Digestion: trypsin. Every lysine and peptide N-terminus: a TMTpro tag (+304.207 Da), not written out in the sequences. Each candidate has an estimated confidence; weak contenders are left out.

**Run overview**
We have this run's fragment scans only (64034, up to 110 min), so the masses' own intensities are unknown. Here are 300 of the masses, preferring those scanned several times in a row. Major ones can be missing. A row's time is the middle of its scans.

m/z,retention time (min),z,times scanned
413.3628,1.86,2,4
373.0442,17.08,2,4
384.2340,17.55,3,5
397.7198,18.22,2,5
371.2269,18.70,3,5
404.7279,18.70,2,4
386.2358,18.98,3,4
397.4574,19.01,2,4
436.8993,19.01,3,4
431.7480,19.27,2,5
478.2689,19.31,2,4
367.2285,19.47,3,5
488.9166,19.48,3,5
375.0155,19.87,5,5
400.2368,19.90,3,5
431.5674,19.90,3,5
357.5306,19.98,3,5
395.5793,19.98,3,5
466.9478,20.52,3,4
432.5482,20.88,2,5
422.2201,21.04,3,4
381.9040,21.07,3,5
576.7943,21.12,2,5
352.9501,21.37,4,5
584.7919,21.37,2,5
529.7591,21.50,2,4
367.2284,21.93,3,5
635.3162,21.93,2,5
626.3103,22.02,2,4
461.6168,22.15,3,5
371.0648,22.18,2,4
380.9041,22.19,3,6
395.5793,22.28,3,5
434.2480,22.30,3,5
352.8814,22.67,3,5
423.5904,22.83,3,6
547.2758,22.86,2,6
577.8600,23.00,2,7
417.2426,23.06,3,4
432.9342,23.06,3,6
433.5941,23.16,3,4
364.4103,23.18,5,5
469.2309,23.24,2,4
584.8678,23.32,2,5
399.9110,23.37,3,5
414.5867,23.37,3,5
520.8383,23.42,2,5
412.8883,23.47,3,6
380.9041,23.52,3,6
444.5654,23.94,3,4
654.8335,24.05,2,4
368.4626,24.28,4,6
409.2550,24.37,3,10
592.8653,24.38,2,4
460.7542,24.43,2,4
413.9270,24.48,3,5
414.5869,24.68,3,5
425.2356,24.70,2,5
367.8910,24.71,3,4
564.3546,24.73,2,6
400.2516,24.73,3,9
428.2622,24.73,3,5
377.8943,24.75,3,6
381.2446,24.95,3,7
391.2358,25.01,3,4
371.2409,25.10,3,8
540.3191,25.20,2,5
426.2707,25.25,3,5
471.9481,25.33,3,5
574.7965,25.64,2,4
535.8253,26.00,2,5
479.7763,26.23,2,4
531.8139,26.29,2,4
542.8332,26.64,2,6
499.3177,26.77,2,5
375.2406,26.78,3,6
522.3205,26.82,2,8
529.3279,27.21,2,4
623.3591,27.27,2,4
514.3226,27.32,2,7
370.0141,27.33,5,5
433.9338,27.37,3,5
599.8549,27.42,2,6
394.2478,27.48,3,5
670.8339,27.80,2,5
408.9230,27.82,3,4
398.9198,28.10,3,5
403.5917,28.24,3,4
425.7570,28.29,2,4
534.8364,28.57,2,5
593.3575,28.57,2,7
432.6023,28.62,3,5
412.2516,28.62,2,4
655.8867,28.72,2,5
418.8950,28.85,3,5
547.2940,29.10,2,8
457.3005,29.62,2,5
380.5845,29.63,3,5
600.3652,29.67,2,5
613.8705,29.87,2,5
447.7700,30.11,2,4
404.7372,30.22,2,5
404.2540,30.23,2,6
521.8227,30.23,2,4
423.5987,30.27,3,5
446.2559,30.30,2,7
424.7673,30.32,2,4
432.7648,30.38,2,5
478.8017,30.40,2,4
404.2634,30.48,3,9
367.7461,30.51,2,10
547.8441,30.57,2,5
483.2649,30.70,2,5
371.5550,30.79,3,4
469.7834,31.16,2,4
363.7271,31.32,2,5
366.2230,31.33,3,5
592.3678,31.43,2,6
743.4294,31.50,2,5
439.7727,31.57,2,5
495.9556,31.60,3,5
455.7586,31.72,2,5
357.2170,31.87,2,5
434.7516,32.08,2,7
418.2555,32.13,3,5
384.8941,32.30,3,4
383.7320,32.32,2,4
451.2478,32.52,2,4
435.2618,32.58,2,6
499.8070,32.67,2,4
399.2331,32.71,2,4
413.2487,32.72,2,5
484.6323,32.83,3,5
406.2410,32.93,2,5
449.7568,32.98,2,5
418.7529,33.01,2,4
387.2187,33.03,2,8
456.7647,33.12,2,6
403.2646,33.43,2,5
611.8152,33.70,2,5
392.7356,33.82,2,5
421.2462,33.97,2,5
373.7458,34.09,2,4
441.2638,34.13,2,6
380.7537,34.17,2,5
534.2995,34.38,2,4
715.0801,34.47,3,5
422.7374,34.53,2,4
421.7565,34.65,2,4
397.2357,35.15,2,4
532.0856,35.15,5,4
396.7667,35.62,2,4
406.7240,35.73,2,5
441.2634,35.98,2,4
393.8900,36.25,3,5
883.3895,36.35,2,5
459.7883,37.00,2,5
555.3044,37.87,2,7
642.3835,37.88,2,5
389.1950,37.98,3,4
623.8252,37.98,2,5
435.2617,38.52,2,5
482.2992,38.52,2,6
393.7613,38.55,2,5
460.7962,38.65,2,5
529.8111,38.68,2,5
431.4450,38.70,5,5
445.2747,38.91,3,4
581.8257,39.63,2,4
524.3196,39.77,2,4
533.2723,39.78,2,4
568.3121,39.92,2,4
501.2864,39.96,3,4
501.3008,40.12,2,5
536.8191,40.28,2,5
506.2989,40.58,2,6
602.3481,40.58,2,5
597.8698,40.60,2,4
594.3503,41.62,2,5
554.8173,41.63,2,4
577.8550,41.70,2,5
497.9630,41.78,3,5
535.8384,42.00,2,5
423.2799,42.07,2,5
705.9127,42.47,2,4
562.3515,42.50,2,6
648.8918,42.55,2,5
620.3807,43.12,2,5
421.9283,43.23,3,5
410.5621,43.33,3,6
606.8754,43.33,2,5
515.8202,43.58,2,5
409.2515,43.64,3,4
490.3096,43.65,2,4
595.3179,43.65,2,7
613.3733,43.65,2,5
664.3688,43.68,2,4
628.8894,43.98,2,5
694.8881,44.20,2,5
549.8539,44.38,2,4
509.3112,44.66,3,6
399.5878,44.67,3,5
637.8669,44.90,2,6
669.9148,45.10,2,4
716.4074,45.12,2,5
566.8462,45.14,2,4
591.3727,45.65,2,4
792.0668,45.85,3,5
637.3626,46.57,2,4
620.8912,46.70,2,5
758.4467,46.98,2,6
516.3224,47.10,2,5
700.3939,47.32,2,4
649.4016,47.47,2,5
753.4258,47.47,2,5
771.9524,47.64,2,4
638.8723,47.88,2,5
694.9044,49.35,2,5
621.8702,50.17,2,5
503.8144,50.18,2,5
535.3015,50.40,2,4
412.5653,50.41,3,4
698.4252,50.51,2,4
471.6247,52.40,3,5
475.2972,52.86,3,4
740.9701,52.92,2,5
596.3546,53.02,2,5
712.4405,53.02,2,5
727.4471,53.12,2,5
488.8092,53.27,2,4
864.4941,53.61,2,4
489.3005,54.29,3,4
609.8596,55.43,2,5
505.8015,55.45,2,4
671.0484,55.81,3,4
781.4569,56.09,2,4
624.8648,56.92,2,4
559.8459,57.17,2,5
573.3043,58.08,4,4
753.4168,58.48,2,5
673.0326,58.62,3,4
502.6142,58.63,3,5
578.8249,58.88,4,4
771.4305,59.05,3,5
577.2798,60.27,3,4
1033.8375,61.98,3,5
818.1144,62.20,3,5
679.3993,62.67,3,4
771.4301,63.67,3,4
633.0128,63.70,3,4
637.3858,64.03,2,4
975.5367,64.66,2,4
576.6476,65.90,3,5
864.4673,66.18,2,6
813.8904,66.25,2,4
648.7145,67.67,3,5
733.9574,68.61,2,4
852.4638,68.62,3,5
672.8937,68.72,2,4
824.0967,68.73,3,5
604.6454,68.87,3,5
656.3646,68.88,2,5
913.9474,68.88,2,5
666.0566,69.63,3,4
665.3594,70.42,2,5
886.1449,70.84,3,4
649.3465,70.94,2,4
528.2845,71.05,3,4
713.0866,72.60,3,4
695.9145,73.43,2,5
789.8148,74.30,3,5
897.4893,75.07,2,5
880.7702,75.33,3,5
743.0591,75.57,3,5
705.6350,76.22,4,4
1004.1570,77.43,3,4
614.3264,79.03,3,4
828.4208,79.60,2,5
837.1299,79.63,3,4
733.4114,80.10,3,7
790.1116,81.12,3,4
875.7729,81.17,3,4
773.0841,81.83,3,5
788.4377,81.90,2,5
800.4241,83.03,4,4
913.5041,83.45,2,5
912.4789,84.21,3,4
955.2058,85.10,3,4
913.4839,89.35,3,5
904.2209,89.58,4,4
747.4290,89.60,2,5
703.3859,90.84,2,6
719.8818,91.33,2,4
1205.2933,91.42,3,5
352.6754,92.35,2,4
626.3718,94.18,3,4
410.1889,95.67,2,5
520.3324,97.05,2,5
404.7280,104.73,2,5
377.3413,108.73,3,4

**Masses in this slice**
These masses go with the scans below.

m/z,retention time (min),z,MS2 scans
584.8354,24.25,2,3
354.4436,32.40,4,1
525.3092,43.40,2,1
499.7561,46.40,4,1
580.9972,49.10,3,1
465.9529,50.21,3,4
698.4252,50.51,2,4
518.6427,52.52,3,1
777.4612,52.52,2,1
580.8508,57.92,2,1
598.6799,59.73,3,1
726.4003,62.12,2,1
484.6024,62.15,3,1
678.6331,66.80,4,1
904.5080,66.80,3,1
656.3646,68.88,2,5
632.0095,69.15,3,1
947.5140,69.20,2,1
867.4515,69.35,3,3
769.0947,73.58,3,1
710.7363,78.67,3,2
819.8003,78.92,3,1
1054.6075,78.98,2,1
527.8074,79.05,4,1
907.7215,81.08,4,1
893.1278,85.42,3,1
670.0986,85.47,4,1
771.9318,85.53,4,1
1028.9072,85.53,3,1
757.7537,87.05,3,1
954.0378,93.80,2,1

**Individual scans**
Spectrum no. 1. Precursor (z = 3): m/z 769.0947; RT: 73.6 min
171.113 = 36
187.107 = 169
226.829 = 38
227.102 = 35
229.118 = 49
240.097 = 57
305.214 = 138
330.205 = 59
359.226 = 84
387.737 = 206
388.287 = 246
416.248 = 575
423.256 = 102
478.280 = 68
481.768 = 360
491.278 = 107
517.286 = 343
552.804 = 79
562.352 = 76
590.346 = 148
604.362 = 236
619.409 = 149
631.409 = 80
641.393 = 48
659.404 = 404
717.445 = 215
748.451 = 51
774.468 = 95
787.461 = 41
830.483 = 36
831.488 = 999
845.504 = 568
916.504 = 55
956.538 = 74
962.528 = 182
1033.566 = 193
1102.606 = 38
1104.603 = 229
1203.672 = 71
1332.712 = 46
Best match: GEILGGMAAVEQPEKPA (0.99)
Peaks accounted for:
  171.11 LG internal
  187.11 y2
  227.10 PE internal
  229.12 VE internal
  305.21 cleaved tag
  423.26 y5^2
  478.28 y6-H2O^2
  491.28 b2
  562.35 EK internal
  604.36 b3
  619.41 y3
  641.39 PEK-H2O internal
  659.40 PEK internal
  717.45 b4
  748.45 y4
  774.47 b5
  787.46 QPEK internal
  831.49 b6
  845.50 y5
  956.54 y6-NH3
  962.53 b7
  1033.57 b8
  1102.61 y7
  1104.60 b9
  1203.67 b10
  1332.71 b11

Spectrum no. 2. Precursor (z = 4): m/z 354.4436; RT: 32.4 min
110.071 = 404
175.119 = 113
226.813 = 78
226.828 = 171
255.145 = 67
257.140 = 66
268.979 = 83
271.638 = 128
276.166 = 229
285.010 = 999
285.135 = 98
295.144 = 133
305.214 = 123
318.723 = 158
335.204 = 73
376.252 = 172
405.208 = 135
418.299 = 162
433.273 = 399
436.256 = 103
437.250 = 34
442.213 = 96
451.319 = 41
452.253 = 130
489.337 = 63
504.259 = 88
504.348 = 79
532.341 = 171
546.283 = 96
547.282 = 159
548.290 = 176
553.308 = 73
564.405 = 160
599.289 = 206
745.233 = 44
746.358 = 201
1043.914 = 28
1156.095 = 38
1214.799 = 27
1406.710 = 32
Best match: AGVHFGHQ(+0.98)TR (0.99)
Peaks accounted for:
  110.07 imm. H
  175.12 y1
  257.14 HF-CO internal
  271.64 y4^2
  276.17 y2
  285.14 HF internal
  295.14 y7^3
  305.21 cleaved tag
  335.20 b4^2
  376.25 b1
  405.21 y3
  433.27 b2
  437.25 b6^2
  442.21 y7^2
  504.35 a3
  532.34 b3
  599.29 y5
  746.36 y6

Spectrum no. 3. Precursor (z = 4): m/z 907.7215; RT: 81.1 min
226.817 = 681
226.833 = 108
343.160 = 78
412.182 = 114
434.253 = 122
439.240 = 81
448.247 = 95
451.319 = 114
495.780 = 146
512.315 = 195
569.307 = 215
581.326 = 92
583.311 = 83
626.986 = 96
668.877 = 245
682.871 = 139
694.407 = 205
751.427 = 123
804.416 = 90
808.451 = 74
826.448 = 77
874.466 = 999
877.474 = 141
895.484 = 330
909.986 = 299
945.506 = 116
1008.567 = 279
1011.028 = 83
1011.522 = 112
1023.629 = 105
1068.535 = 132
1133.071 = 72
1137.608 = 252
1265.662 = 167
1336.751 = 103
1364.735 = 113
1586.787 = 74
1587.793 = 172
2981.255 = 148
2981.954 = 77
Best match: EFLGGSLEQVQDMAAPGQEPTDTRPAFK (0.99)
Peaks accounted for:
  343.16 VQD internal
  412.18 PGQE internal
  434.25 b1
  451.32 y1
  512.32 y6^2
  581.33 b2
  583.31 y13^3
  668.88 y9^2
  694.41 b3
  751.43 b4
  808.45 b5
  874.47 y13^2
  877.47 b6-H2O
  895.48 b6
  909.99 y14^2
  945.51 y15^2
  1008.57 b7
  1011.03 y16^2
  1011.52 y16^2 M+1
  1023.63 y6
  1068.54 y17^2
  1137.61 b8
  1265.66 b9
  1336.75 y9
  1364.74 b10

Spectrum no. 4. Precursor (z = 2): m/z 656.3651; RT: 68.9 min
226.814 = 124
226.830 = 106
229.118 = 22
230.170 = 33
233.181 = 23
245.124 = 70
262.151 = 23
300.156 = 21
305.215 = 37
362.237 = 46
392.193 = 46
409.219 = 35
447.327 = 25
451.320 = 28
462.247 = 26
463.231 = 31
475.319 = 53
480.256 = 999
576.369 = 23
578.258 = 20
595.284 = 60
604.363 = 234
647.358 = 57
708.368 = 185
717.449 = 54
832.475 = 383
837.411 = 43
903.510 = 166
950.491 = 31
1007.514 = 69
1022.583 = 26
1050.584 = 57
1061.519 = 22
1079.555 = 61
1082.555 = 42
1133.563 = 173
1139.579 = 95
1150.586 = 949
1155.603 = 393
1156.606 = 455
Best match: GLEIDAFSR (0.99)
Peaks accounted for:
  229.12 ID internal
  245.12 y2-NH3
  262.15 y2
  300.16 IDA internal
  305.22 cleaved tag
  362.24 b1
  392.19 y3-NH3
  409.22 y3
  447.33 a2
  462.25 y4-H2O
  463.23 y4-NH3
  475.32 b2
  480.26 y4
  576.37 a3
  578.26 y5-NH3
  595.28 y5
  604.36 b3
  647.36 p-H2O^2
  708.37 y6
  717.45 b4
  832.48 b5
  837.41 y7
  903.51 b6
  950.49 y8
  1022.58 a7
  1050.58 b7

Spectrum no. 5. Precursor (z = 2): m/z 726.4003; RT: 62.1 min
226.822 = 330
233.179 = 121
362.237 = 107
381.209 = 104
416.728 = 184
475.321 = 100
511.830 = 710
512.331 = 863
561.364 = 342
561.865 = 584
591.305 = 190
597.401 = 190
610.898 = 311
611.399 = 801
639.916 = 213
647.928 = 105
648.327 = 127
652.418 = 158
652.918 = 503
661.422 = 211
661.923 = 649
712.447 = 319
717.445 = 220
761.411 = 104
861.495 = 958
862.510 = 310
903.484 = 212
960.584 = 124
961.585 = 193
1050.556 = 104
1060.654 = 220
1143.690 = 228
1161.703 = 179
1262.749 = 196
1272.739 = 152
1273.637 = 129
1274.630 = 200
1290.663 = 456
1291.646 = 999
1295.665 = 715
Best match: GNDGIAAFVQR (0.90)
Peaks accounted for:
  362.24 b1
  591.31 b3
  648.33 b4
  761.41 b5
  861.50 y8
  903.48 b7
  1050.56 b8

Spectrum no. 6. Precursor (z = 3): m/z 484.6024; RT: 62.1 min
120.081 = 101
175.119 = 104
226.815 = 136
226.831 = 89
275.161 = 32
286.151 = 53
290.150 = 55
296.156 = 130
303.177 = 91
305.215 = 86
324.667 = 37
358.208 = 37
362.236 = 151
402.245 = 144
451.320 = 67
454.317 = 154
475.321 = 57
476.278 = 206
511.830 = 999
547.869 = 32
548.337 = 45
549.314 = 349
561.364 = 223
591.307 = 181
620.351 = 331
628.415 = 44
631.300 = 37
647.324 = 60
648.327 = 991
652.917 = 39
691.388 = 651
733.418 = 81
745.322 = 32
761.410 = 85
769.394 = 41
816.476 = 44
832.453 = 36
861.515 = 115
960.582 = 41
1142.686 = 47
The same neutral mass as scan 5, in a different charge state and at about the same time. Shared peaks include scan 5's b1, b3, b4 and b5.
Best match: GNDGIAAFVQR (0.99)
Peaks accounted for:
  120.08 imm. F
  175.12 y1
  275.16 y4^2
  286.15 y2-NH3
  290.15 AAF internal
  303.18 y2
  305.22 cleaved tag
  362.24 b1
  402.25 y3
  476.28 b2
  549.31 y4
  591.31 b3
  620.35 y5
  631.30 b4-NH3
  648.33 b4
  691.39 y6
  733.42 a5
  761.41 b5
  832.45 b6

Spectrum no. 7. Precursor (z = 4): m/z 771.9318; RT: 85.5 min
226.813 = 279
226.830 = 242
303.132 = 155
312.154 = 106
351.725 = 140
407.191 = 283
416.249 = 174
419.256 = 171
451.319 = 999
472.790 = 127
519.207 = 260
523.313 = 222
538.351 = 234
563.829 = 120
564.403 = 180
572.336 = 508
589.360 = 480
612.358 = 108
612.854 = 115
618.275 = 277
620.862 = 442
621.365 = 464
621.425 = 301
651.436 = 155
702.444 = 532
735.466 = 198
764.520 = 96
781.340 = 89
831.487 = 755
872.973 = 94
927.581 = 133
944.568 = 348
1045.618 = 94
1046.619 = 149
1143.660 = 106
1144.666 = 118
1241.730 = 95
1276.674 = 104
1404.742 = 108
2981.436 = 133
Best match: NLGIELTDDQLNITPPPDVNGLK (0.99)
Peaks accounted for:
  312.15 PDV internal
  407.19 PPPD internal
  419.26 b1
  451.32 y1
  564.40 y2
  572.34 y8^2
  589.36 b3
  620.86 y9^2
  621.37 y9^2 M+1
  621.43 y3
  702.44 b4
  735.47 y4
  831.49 b5
  944.57 b6
  1045.62 b7
  1046.62 y7
  1143.66 y8
  1144.67 y8 M+1

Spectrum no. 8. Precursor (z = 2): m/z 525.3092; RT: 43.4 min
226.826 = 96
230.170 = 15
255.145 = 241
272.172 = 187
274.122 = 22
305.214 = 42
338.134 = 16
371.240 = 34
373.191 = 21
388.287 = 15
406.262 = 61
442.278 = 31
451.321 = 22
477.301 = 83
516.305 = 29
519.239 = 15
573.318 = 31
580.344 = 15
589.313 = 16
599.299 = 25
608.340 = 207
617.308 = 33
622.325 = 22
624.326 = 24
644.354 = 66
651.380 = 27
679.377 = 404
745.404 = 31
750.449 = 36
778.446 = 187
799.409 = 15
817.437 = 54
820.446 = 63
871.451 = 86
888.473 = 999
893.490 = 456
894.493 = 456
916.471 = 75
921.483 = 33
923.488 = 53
Best match: TAMAVPR (0.99)
Peaks accounted for:
  255.15 y2-NH3
  272.17 y2
  274.12 AMA internal
  305.21 cleaved tag
  371.24 y3
  373.19 AMAV internal
  406.26 b1
  442.28 y4
  477.30 b2
  516.31 p-H2O^2
  573.32 y5
  580.34 a3
  608.34 b3
  644.35 y6
  651.38 a4
  679.38 b4
  750.45 a5
  778.45 b5

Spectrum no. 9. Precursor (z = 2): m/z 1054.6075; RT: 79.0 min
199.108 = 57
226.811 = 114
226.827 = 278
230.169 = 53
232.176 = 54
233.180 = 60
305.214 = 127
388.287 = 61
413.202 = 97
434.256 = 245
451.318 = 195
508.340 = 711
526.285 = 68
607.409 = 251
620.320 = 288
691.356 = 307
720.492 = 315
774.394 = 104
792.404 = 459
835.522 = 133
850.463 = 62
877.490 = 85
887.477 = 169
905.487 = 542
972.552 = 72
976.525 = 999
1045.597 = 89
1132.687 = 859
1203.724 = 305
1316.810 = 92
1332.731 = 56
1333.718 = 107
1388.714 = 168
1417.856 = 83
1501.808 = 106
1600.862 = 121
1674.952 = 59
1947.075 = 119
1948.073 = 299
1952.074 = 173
Best match: EGEATLAPSLDLVGK (0.99)
Peaks accounted for:
  305.21 cleaved tag
  413.20 PSLD internal
  434.26 b1
  451.32 y1
  508.34 y2
  526.29 PSLDL internal
  607.41 y3
  620.32 b3
  691.36 b4
  720.49 y4
  774.39 b5-H2O
  792.40 b5
  835.52 y5
  877.49 a6
  887.48 b6-H2O
  905.49 b6
  976.53 b7
  1045.60 p-H2O^2
  1132.69 y8
  1203.72 y9
  1316.81 y10
  1388.71 b11
  1417.86 y11
  1501.81 b12
  1600.86 b13
  1674.95 y14

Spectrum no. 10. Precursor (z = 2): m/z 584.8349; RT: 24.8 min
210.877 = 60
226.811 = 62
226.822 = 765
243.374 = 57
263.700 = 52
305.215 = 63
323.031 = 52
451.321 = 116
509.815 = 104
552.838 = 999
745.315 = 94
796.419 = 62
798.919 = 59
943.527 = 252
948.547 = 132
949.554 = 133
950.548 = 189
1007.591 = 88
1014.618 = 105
Best match: unassigned

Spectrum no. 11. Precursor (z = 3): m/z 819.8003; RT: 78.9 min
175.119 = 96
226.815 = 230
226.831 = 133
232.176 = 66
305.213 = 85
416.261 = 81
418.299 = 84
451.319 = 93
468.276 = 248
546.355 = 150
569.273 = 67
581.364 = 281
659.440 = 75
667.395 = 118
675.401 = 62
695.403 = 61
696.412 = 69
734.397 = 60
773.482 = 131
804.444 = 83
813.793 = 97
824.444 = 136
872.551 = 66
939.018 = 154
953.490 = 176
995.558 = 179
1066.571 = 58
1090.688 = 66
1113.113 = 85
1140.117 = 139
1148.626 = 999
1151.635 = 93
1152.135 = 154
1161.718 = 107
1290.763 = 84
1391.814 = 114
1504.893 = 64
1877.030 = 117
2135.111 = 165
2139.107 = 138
Best match: YLGGEELTEAEIKGALR (0.99)
Peaks accounted for:
  175.12 y1
  305.21 cleaved tag
  416.26 y4
  468.28 b1
  581.36 b2
  695.40 b4
  696.41 y10^2
  813.79 p-H2O^3
  824.44 b5
  939.02 y15^2
  953.49 b6
  995.56 y16^2
  1066.57 b7
  1090.69 y7
  1161.72 y8
  1290.76 y9
  1391.81 y10
  1504.89 y11
  1877.03 y15

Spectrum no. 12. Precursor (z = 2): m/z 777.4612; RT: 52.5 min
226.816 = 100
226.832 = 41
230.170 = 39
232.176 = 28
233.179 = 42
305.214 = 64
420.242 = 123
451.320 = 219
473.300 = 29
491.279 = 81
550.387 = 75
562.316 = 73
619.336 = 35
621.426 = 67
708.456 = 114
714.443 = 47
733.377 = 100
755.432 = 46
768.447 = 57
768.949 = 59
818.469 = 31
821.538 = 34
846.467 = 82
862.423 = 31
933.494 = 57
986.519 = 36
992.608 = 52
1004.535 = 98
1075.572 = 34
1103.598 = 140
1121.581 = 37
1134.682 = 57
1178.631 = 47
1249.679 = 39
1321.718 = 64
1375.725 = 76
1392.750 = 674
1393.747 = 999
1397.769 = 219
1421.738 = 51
Best match: DAAGNLSAVK (0.99)
Peaks accounted for:
  305.21 cleaved tag
  420.24 b1
  451.32 y1
  491.28 b2
  550.39 y2
  562.32 b3
  619.34 b4
  621.43 y3
  708.46 y4
  733.38 b5
  768.45 p-H2O^2
  768.95 p-NH3^2
  818.47 a6
  821.54 y5
  846.47 b6
  933.49 b7
  986.52 b8-H2O
  992.61 y7
  1004.54 b8
  1103.60 b9
  1134.68 y9

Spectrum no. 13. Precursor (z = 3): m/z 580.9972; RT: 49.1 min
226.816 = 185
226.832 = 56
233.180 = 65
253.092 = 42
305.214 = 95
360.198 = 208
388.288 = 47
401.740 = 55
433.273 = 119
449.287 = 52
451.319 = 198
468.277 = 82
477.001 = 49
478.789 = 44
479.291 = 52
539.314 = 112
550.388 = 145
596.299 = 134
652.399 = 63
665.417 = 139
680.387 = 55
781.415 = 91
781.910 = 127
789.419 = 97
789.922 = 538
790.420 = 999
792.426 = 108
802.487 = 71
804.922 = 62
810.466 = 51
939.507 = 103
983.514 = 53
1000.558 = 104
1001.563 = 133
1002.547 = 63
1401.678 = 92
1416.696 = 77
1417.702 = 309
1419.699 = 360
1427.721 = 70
Best match: YAIGTQ(+0.98)HDVK (0.99)
Peaks accounted for:
  305.21 cleaved tag
  401.74 y4^2
  451.32 y1
  468.28 b1
  539.31 b2
  550.39 y2
  596.30 b8^2
  652.40 b3
  665.42 y3
  810.47 b5
  939.51 b6

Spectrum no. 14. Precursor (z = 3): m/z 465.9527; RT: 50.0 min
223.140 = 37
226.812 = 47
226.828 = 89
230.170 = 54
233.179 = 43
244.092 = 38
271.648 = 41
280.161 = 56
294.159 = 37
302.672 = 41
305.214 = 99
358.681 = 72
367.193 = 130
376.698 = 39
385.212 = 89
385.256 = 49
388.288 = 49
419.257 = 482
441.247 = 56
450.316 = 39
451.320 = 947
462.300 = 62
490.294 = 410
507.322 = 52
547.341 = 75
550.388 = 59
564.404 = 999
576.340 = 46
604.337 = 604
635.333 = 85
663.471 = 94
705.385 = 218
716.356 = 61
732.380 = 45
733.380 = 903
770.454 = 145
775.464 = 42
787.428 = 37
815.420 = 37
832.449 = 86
Best match: NANEVLK (0.99)
Peaks accounted for:
  244.09 NE internal
  305.21 cleaved tag
  419.26 b1
  451.32 y1
  462.30 a2
  490.29 b2
  564.40 y2
  576.34 a3
  604.34 b3
  663.47 y3
  705.39 a4
  716.36 b4-NH3
  733.38 b4
  815.42 b5-NH3
  832.45 b5

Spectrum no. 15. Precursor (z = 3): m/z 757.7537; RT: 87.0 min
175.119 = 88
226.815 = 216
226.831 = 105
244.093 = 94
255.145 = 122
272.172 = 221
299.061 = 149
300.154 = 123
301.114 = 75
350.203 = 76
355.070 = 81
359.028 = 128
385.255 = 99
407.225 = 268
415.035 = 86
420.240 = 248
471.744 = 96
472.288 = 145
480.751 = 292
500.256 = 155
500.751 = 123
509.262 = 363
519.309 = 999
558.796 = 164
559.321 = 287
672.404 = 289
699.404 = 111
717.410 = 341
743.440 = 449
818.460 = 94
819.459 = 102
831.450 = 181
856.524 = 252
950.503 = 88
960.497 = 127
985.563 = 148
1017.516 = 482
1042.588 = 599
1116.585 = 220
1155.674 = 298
Best match: DVPTNEGVLGEIALSSLPR (0.99)
Peaks accounted for:
  175.12 y1
  244.09 NE internal
  255.15 y2-NH3
  272.17 y2
  300.15 LGE internal
  301.11 NEG internal
  385.26 y3
  420.24 b1
  472.29 y4
  519.31 b2
  559.32 y5
  672.40 y6
  699.40 b4-H2O
  717.41 b4
  743.44 y7
  831.45 b5
  856.52 y8
  960.50 b6
  985.56 y9
  1017.52 b7
  1042.59 y10
  1116.59 b8
  1155.67 y11

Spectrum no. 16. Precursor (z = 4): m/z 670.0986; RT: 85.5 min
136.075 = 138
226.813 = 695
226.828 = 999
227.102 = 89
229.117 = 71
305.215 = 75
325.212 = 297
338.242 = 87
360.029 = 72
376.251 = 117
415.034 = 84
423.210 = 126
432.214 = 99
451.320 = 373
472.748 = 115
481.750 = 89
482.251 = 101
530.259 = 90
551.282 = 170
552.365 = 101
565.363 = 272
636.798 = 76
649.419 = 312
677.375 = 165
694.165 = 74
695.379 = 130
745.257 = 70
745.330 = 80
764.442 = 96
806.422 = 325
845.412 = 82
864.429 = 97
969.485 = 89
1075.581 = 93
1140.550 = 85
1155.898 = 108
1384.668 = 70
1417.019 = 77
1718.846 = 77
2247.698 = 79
Best match: AATEEYGNMIDMGILDPTK (0.99)
Peaks accounted for:
  136.08 imm. Y
  305.22 cleaved tag
  325.21 y3^2
  376.25 b1
  451.32 y1
  552.37 y2
  649.42 y3
  677.38 b4
  695.38 y10-NH3^2
  764.44 y4
  806.42 b5
  969.49 b6
  1140.55 b8
  1384.67 b10

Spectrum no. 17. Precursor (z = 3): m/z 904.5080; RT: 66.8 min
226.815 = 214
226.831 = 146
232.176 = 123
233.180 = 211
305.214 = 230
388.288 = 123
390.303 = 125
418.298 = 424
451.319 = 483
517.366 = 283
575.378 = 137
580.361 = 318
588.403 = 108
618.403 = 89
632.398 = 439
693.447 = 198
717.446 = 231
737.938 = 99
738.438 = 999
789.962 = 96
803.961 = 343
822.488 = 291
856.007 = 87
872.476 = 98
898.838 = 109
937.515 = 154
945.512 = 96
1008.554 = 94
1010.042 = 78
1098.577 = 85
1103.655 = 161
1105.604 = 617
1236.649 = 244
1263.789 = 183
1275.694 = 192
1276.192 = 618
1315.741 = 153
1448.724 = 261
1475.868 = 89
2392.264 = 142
Best match: LVAEKNPDMPADELEK (0.99)
Peaks accounted for:
  305.21 cleaved tag
  390.30 a1
  418.30 b1
  451.32 y1
  517.37 b2
  575.38 b5^2
  580.36 y2
  588.40 b3
  632.40 b6^2
  693.45 y3
  717.45 b4
  738.44 b8^2
  803.96 b9^2
  822.49 y4
  898.84 p-NH3^3
  937.52 y5
  945.51 b12^2
  1008.55 y6
  1010.04 b13^2
  1105.60 y7
  1236.65 y8
  1263.79 b6
  1448.72 y10
  1475.87 b8

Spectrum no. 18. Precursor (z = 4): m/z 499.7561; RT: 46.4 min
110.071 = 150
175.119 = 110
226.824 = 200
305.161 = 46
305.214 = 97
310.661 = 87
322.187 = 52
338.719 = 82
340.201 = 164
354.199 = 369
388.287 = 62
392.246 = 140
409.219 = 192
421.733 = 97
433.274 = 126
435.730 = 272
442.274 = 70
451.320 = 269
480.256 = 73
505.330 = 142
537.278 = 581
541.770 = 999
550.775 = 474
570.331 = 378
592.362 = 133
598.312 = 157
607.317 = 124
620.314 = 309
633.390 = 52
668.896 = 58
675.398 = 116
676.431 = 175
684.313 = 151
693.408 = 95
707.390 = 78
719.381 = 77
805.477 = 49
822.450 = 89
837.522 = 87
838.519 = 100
Best match: QHHYETIVM(+15.99)GASFR (0.99)
Peaks accounted for:
  110.07 imm. H
  175.12 y1
  305.16 y2-NH3
  305.21 cleaved tag
  322.19 y2
  354.20 b3^2
  409.22 y3
  433.27 b1
  435.73 b4^2
  480.26 y4
  537.28 y5
  541.77 b6-H2O^2
  550.78 b6^2
  570.33 b2
  598.31 b7-H2O^2
  607.32 b7^2
  620.31 y6-CH4SO
  684.31 y6
  707.39 b3
  719.38 y7-CH4SO

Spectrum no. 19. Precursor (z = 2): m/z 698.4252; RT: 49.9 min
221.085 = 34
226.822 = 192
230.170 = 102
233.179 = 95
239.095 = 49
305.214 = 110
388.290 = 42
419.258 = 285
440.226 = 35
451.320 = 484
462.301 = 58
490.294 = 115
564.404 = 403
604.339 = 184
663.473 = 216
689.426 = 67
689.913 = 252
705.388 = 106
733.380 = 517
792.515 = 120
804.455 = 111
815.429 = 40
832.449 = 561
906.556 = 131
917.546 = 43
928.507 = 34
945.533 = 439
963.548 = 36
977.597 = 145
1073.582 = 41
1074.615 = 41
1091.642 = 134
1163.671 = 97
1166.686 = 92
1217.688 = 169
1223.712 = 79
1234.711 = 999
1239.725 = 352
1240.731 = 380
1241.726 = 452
Same neutral mass as scan 14, in a different charge state and at about the same time. Recurring here: that scan's b1, b2, b3, b4, b5, y1, y2 and y3.
Best match: NANEVLK (0.99)
Peaks accounted for:
  305.21 cleaved tag
  419.26 b1
  451.32 y1
  462.30 a2
  490.29 b2
  564.40 y2
  604.34 b3
  663.47 y3
  689.43 p-H2O^2
  689.91 p-NH3^2
  705.39 a4
  733.38 b4
  792.52 y4
  804.46 a5
  815.43 b5-NH3
  832.45 b5
  906.56 y5
  928.51 b6-NH3
  945.53 b6
  977.60 y6

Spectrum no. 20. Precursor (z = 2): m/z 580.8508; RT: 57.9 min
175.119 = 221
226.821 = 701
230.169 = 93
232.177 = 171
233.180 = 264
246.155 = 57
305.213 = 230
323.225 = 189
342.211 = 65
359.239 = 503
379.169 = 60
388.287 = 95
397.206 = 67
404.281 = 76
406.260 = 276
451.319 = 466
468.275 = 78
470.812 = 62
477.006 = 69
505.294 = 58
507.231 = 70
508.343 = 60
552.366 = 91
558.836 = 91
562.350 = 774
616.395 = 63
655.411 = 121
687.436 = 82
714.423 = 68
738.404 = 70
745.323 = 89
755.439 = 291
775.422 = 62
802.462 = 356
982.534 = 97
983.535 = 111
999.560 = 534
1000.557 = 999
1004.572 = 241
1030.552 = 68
Best match: TPIADLAR (0.99)
Peaks accounted for:
  175.12 y1
  246.16 y2
  305.21 cleaved tag
  342.21 y3-NH3
  359.24 y3
  397.21 PIAD internal
  406.26 b1
  616.40 b3
  687.44 b4
  755.44 y7
  802.46 b5

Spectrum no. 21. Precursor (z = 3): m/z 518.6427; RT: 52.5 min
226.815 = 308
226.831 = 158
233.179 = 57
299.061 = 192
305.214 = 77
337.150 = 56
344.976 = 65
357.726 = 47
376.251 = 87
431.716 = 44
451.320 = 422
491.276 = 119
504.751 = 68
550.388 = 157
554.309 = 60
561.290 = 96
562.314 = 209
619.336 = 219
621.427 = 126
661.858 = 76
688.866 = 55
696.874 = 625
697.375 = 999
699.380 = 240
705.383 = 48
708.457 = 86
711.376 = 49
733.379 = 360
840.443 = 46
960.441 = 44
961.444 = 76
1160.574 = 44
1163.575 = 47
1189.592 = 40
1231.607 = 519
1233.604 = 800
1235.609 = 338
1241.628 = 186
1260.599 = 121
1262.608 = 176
Same neutral mass as scan 12, in a different charge state and at about the same time. The peaks in common include that scan's b2, b3, b4, b5, y1, y2, y3 and y4.
Best match: DAAGNLSAVK (0.99)
Peaks accounted for:
  305.21 cleaved tag
  451.32 y1
  491.28 b2
  550.39 y2
  562.31 b3
  619.34 b4
  621.43 y3
  705.38 a5
  708.46 y4
  733.38 b5

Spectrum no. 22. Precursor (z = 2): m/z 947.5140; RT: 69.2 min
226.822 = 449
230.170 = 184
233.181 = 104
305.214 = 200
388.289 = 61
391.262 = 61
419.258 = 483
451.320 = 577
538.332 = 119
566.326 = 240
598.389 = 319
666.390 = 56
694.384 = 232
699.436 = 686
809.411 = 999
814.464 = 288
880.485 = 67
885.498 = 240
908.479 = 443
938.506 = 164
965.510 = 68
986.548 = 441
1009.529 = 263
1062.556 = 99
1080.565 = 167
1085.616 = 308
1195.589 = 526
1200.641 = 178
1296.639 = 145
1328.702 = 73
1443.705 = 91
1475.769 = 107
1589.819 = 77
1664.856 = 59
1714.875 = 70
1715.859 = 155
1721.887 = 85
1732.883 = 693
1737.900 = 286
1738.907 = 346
Best match: NFQDVTADTFK (0.99)
Peaks accounted for:
  305.21 cleaved tag
  391.26 a1
  419.26 b1
  451.32 y1
  538.33 a2
  566.33 b2
  598.39 y2
  666.39 a3
  694.38 b3
  699.44 y3
  809.41 b4
  814.46 y4
  880.49 a5
  885.50 y5
  908.48 b5
  938.51 p-H2O^2
  986.55 y6
  1009.53 b6
  1062.56 b7-H2O
  1080.57 b7
  1085.62 y7
  1195.59 b8
  1200.64 y8
  1296.64 b9
  1328.70 y9
  1443.71 b10
  1475.77 y10

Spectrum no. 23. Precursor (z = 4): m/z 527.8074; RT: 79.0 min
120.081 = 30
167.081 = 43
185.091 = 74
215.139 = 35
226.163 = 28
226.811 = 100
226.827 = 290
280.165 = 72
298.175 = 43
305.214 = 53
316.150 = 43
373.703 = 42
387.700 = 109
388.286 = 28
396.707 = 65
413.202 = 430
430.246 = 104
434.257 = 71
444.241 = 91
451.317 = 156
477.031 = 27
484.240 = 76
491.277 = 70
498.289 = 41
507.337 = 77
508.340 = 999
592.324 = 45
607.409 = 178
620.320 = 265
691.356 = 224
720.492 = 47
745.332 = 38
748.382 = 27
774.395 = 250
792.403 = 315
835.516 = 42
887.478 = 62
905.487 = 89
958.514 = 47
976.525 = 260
The same neutral mass as scan 9, at another charge and at about the same time. The peaks in common include that scan's b5, b6, b7, y1, y2, y3, y4 and y5.
Best match: EGEATLAPSLDLVGK (0.99)
Peaks accounted for:
  167.08 PS-H2O internal
  185.09 PS internal
  215.14 TL internal
  226.16 y1^2
  280.17 PSL-H2O internal
  298.18 PSL internal
  305.21 cleaved tag
  316.15 SLD internal
  413.20 PSLD internal
  434.26 b1
  451.32 y1
  491.28 b2
  508.34 y2
  592.32 a3
  607.41 y3
  620.32 b3
  691.36 b4
  720.49 y4
  774.40 b5-H2O
  792.40 b5
  835.52 y5
  887.48 b6-H2O
  905.49 b6
  958.51 b7-H2O
  976.53 b7

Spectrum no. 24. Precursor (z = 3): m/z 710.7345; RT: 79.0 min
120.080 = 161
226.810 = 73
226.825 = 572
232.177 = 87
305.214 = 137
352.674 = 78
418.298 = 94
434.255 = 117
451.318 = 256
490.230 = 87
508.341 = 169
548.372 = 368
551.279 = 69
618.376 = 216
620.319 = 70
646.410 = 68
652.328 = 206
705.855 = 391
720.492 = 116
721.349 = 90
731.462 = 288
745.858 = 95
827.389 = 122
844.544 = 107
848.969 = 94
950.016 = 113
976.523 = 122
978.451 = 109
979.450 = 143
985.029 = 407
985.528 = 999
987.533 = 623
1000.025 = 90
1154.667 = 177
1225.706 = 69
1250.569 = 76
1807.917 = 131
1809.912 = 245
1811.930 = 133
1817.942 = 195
Compared with scan 23, this peptide measures about 21.98 Da heavier. Shared peaks include scan 23's b1, b3, b7, y1, y2 and y4.
Best match: EGEATLAPSLDLVGK with a sodium ion in place of a proton (+21.982 Da) (unlocalised) (0.90)
Peaks accounted for:
  305.21 cleaved tag
  434.26 b1
  451.32 y1
  508.34 y2
  620.32 b3
  720.49 y4
  848.97 y14^2
  976.52 b7
  1154.67 y8
  1225.71 y9

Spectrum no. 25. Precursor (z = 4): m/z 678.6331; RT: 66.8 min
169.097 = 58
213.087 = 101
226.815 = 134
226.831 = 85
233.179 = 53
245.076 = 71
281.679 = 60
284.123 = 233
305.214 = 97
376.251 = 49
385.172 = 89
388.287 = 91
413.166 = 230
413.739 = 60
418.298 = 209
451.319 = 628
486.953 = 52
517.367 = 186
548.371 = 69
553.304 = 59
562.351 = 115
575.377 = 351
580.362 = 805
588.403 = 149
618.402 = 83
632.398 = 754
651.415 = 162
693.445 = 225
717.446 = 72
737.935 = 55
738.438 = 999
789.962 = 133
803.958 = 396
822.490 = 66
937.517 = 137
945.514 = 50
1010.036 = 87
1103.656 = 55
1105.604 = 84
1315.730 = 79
Same neutral mass as scan 17, in a different charge state and at about the same time. The peaks in common include that scan's b12^2, b13^2, y1, y2, y3, y4, y5 and y7.
Best match: LVAEKNPDMPADELEK (0.99)
Peaks accounted for:
  169.10 PA internal
  213.09 PD internal
  245.08 DE internal
  281.68 y2-H2O^2
  284.12 PAD internal
  305.21 cleaved tag
  413.17 PADE internal
  418.30 b1
  451.32 y1
  517.37 b2
  553.30 y7^2
  562.35 y2-H2O
  575.38 b5^2
  580.36 y2
  588.40 b3
  632.40 b6^2
  693.45 y3
  717.45 b4
  738.44 b8^2
  803.96 b9^2
  822.49 y4
  937.52 y5
  945.51 b12^2
  1010.04 b13^2
  1105.60 y7

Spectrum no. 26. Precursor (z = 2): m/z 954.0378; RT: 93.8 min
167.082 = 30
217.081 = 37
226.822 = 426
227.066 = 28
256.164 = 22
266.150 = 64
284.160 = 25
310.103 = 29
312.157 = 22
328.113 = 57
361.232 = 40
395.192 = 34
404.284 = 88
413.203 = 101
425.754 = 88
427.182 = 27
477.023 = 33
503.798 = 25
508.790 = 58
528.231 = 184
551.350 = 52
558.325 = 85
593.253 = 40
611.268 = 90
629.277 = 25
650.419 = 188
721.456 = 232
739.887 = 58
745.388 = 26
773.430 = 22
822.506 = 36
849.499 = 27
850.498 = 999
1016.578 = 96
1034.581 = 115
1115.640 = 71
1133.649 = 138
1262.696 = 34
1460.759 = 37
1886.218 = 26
Best match: VFVAEPSVEDTIAIL (0.99)
Peaks accounted for:
  217.08 DT internal
  266.15 PSV-H2O internal
  284.16 PSV internal
  404.28 b1
  413.20 EPSV internal
  528.23 PSVED internal
  551.35 b2
  629.28 PSVEDT internal
  650.42 b3
  721.46 b4
  822.51 a5
  850.50 b5
  1016.58 b7-H2O
  1034.58 b7
  1115.64 b8-H2O
  1133.65 b8
  1262.70 b9
  1460.76 b11-H2O

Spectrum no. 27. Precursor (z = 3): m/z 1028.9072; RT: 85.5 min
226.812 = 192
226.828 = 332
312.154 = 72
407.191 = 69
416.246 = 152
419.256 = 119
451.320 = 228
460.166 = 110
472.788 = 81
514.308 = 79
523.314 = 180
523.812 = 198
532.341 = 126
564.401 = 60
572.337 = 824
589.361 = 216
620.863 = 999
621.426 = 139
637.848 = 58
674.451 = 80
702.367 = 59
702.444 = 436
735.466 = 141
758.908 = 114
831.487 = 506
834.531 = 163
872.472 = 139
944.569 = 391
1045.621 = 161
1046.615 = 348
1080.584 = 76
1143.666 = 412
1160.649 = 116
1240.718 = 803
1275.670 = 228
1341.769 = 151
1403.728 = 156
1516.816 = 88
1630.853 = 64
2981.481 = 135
Same neutral mass as scan 7, at another charge and at about the same time. The peaks in common include that scan's y1, y2, y3, y4, y7, y8, y8^2 and y9^2.
Best match: NLGIELTDDQLNITPPPDVNGLK (0.99)
Peaks accounted for:
  312.15 PDV internal
  407.19 PPPD internal
  419.26 b1
  451.32 y1
  460.17 TDDQ internal
  523.81 y7^2
  532.34 b2
  564.40 y2
  572.34 y8^2
  589.36 b3
  620.86 y9^2
  621.43 y3
  674.45 a4
  702.44 b4
  735.47 y4
  831.49 b5
  834.53 y5
  944.57 b6
  1045.62 b7
  1046.62 y7
  1143.67 y8
  1160.65 b8
  1240.72 y9
  1275.67 b9
  1341.77 y10
  1403.73 b10
  1516.82 b11
  1630.85 b12

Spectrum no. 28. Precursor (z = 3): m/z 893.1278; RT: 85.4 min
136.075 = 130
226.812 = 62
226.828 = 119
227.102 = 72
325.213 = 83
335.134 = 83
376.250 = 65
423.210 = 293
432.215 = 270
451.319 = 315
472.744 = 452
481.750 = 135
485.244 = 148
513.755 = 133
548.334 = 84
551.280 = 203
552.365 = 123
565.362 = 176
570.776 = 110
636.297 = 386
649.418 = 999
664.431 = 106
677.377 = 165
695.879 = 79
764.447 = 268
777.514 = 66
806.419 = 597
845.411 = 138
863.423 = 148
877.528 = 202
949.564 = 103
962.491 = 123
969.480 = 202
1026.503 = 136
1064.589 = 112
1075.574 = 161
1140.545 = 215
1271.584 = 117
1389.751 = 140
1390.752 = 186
The same neutral mass as scan 16, at another charge and at about the same time. The peaks in common include that scan's b5, b6, b8, y1, y2, y3, y3^2 and y4.
Best match: AATEEYGNMIDMGILDPTK (0.99)
Peaks accounted for:
  136.08 imm. Y
  325.21 y3^2
  335.13 YGN internal
  376.25 b1
  451.32 y1
  548.33 b3
  552.37 y2
  649.42 y3
  677.38 b4
  764.45 y4
  806.42 b5
  877.53 y5
  969.48 b6
  1026.50 b7
  1140.55 b8
  1271.58 b9
  1389.75 y10-NH3
  1390.75 y10-NH3 M+1

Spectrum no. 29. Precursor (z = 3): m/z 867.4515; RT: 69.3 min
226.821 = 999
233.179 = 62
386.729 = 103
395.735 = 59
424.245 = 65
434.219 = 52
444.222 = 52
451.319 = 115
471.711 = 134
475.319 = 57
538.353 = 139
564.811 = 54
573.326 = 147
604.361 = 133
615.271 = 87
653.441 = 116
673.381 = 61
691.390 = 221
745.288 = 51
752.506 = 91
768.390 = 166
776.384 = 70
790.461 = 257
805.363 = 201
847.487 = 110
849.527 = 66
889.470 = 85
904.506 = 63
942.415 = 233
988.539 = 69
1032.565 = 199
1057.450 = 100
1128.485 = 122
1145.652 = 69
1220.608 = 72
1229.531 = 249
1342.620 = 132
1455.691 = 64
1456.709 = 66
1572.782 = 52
Best match: AVESVGGQLLITADHGNAEQMR (0.99)
Peaks accounted for:
  434.22 y3
  471.71 y8^2
  475.32 b2
  604.36 b3
  615.27 y11^2
  673.38 b4-H2O
  691.39 b4
  776.38 y14-NH3^2
  790.46 b5
  805.36 y7
  847.49 b6
  904.51 b7
  942.42 y8
  1032.57 b8
  1057.45 y9
  1128.49 y10
  1145.65 b9
  1229.53 y11
  1342.62 y12
  1455.69 y13

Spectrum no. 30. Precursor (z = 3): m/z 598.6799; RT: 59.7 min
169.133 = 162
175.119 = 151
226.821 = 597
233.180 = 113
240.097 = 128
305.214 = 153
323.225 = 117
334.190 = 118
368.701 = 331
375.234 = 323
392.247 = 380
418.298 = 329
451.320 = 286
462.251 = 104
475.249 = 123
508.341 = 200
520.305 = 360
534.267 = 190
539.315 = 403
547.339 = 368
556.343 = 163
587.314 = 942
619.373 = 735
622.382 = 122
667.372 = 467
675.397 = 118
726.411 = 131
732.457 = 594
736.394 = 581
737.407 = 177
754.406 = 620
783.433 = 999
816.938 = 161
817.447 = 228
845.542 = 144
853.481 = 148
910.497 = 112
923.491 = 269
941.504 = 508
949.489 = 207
Best match: SQVLLPDDNGK (0.99)
Peaks accounted for:
  305.21 cleaved tag
  392.25 b1
  451.32 y1
  475.25 y6^2
  508.34 y2
  520.31 b2
  619.37 b3
  622.38 y3
  732.46 b4
  737.41 y4
  845.54 b5
  949.49 y6
Probably co-isolated: SFQSVGTPVPDTVR [z=3] - y1 175.12, y3 375.23, b2 539.32, y5 587.31, b3 667.37, b4 754.41, y7 783.43, b6 910.50, y9 941.50

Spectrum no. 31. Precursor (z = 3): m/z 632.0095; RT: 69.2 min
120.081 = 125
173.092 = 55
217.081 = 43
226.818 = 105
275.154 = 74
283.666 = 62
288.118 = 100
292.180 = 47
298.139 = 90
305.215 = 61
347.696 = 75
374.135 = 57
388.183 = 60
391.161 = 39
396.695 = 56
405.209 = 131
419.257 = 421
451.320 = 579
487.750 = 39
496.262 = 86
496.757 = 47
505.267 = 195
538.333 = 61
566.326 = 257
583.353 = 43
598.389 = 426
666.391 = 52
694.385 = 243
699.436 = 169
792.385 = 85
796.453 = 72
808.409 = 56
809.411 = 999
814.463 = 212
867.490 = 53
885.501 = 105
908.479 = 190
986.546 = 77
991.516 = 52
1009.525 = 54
The same neutral mass as scan 22, in a different charge state and at about the same time. Recurring here: that scan's b5, b6, y1, y2, y3, y4, y5 and y6.
Best match: NFQDVTADTFK (0.99)
Peaks accounted for:
  120.08 imm. F
  173.09 TA internal
  217.08 DT internal
  288.12 TAD internal
  305.22 cleaved tag
  391.16 FQD internal
  419.26 b1
  451.32 y1
  538.33 a2
  566.33 b2
  598.39 y2
  666.39 a3
  694.39 b3
  699.44 y3
  792.39 b4-NH3
  796.45 y4-H2O
  809.41 b4
  814.46 y4
  867.49 y5-H2O
  885.50 y5
  908.48 b5
  986.55 y6
  991.52 b6-H2O
  1009.53 b6

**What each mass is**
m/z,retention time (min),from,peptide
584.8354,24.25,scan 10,not assigned
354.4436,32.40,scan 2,AGVHFGHQ(+0.98)TR
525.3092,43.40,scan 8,TAMAVPR
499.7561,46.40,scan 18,QHHYETIVM(+15.99)GASFR
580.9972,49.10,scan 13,YAIGTQ(+0.98)HDVK
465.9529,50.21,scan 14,NANEVLK
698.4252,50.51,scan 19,NANEVLK
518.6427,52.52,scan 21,DAAGNLSAVK
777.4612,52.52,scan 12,DAAGNLSAVK
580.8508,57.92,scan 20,TPIADLAR
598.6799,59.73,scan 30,SQVLLPDDNGK
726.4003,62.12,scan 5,GNDGIAAFVQR
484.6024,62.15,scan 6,GNDGIAAFVQR
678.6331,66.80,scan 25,LVAEKNPDMPADELEK
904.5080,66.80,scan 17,LVAEKNPDMPADELEK
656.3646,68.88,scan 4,GLEIDAFSR
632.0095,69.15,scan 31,NFQDVTADTFK
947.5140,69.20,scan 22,NFQDVTADTFK
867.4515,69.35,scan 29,AVESVGGQLLITADHGNAEQMR
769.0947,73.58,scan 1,GEILGGMAAVEQPEKPA
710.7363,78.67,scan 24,"EGEATLAPSLDLVGK plus a sodium ion in place of a proton (+21.982 Da), site not determined"
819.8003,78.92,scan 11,YLGGEELTEAEIKGALR
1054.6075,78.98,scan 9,EGEATLAPSLDLVGK
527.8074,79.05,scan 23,EGEATLAPSLDLVGK
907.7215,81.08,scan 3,EFLGGSLEQVQDMAAPGQEPTDTRPAFK
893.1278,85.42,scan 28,AATEEYGNMIDMGILDPTK
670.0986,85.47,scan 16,AATEEYGNMIDMGILDPTK
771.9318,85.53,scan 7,NLGIELTDDQLNITPPPDVNGLK
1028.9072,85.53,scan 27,NLGIELTDDQLNITPPPDVNGLK
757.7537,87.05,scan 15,DVPTNEGVLGEIALSSLPR
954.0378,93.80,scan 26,VFVAEPSVEDTIAIL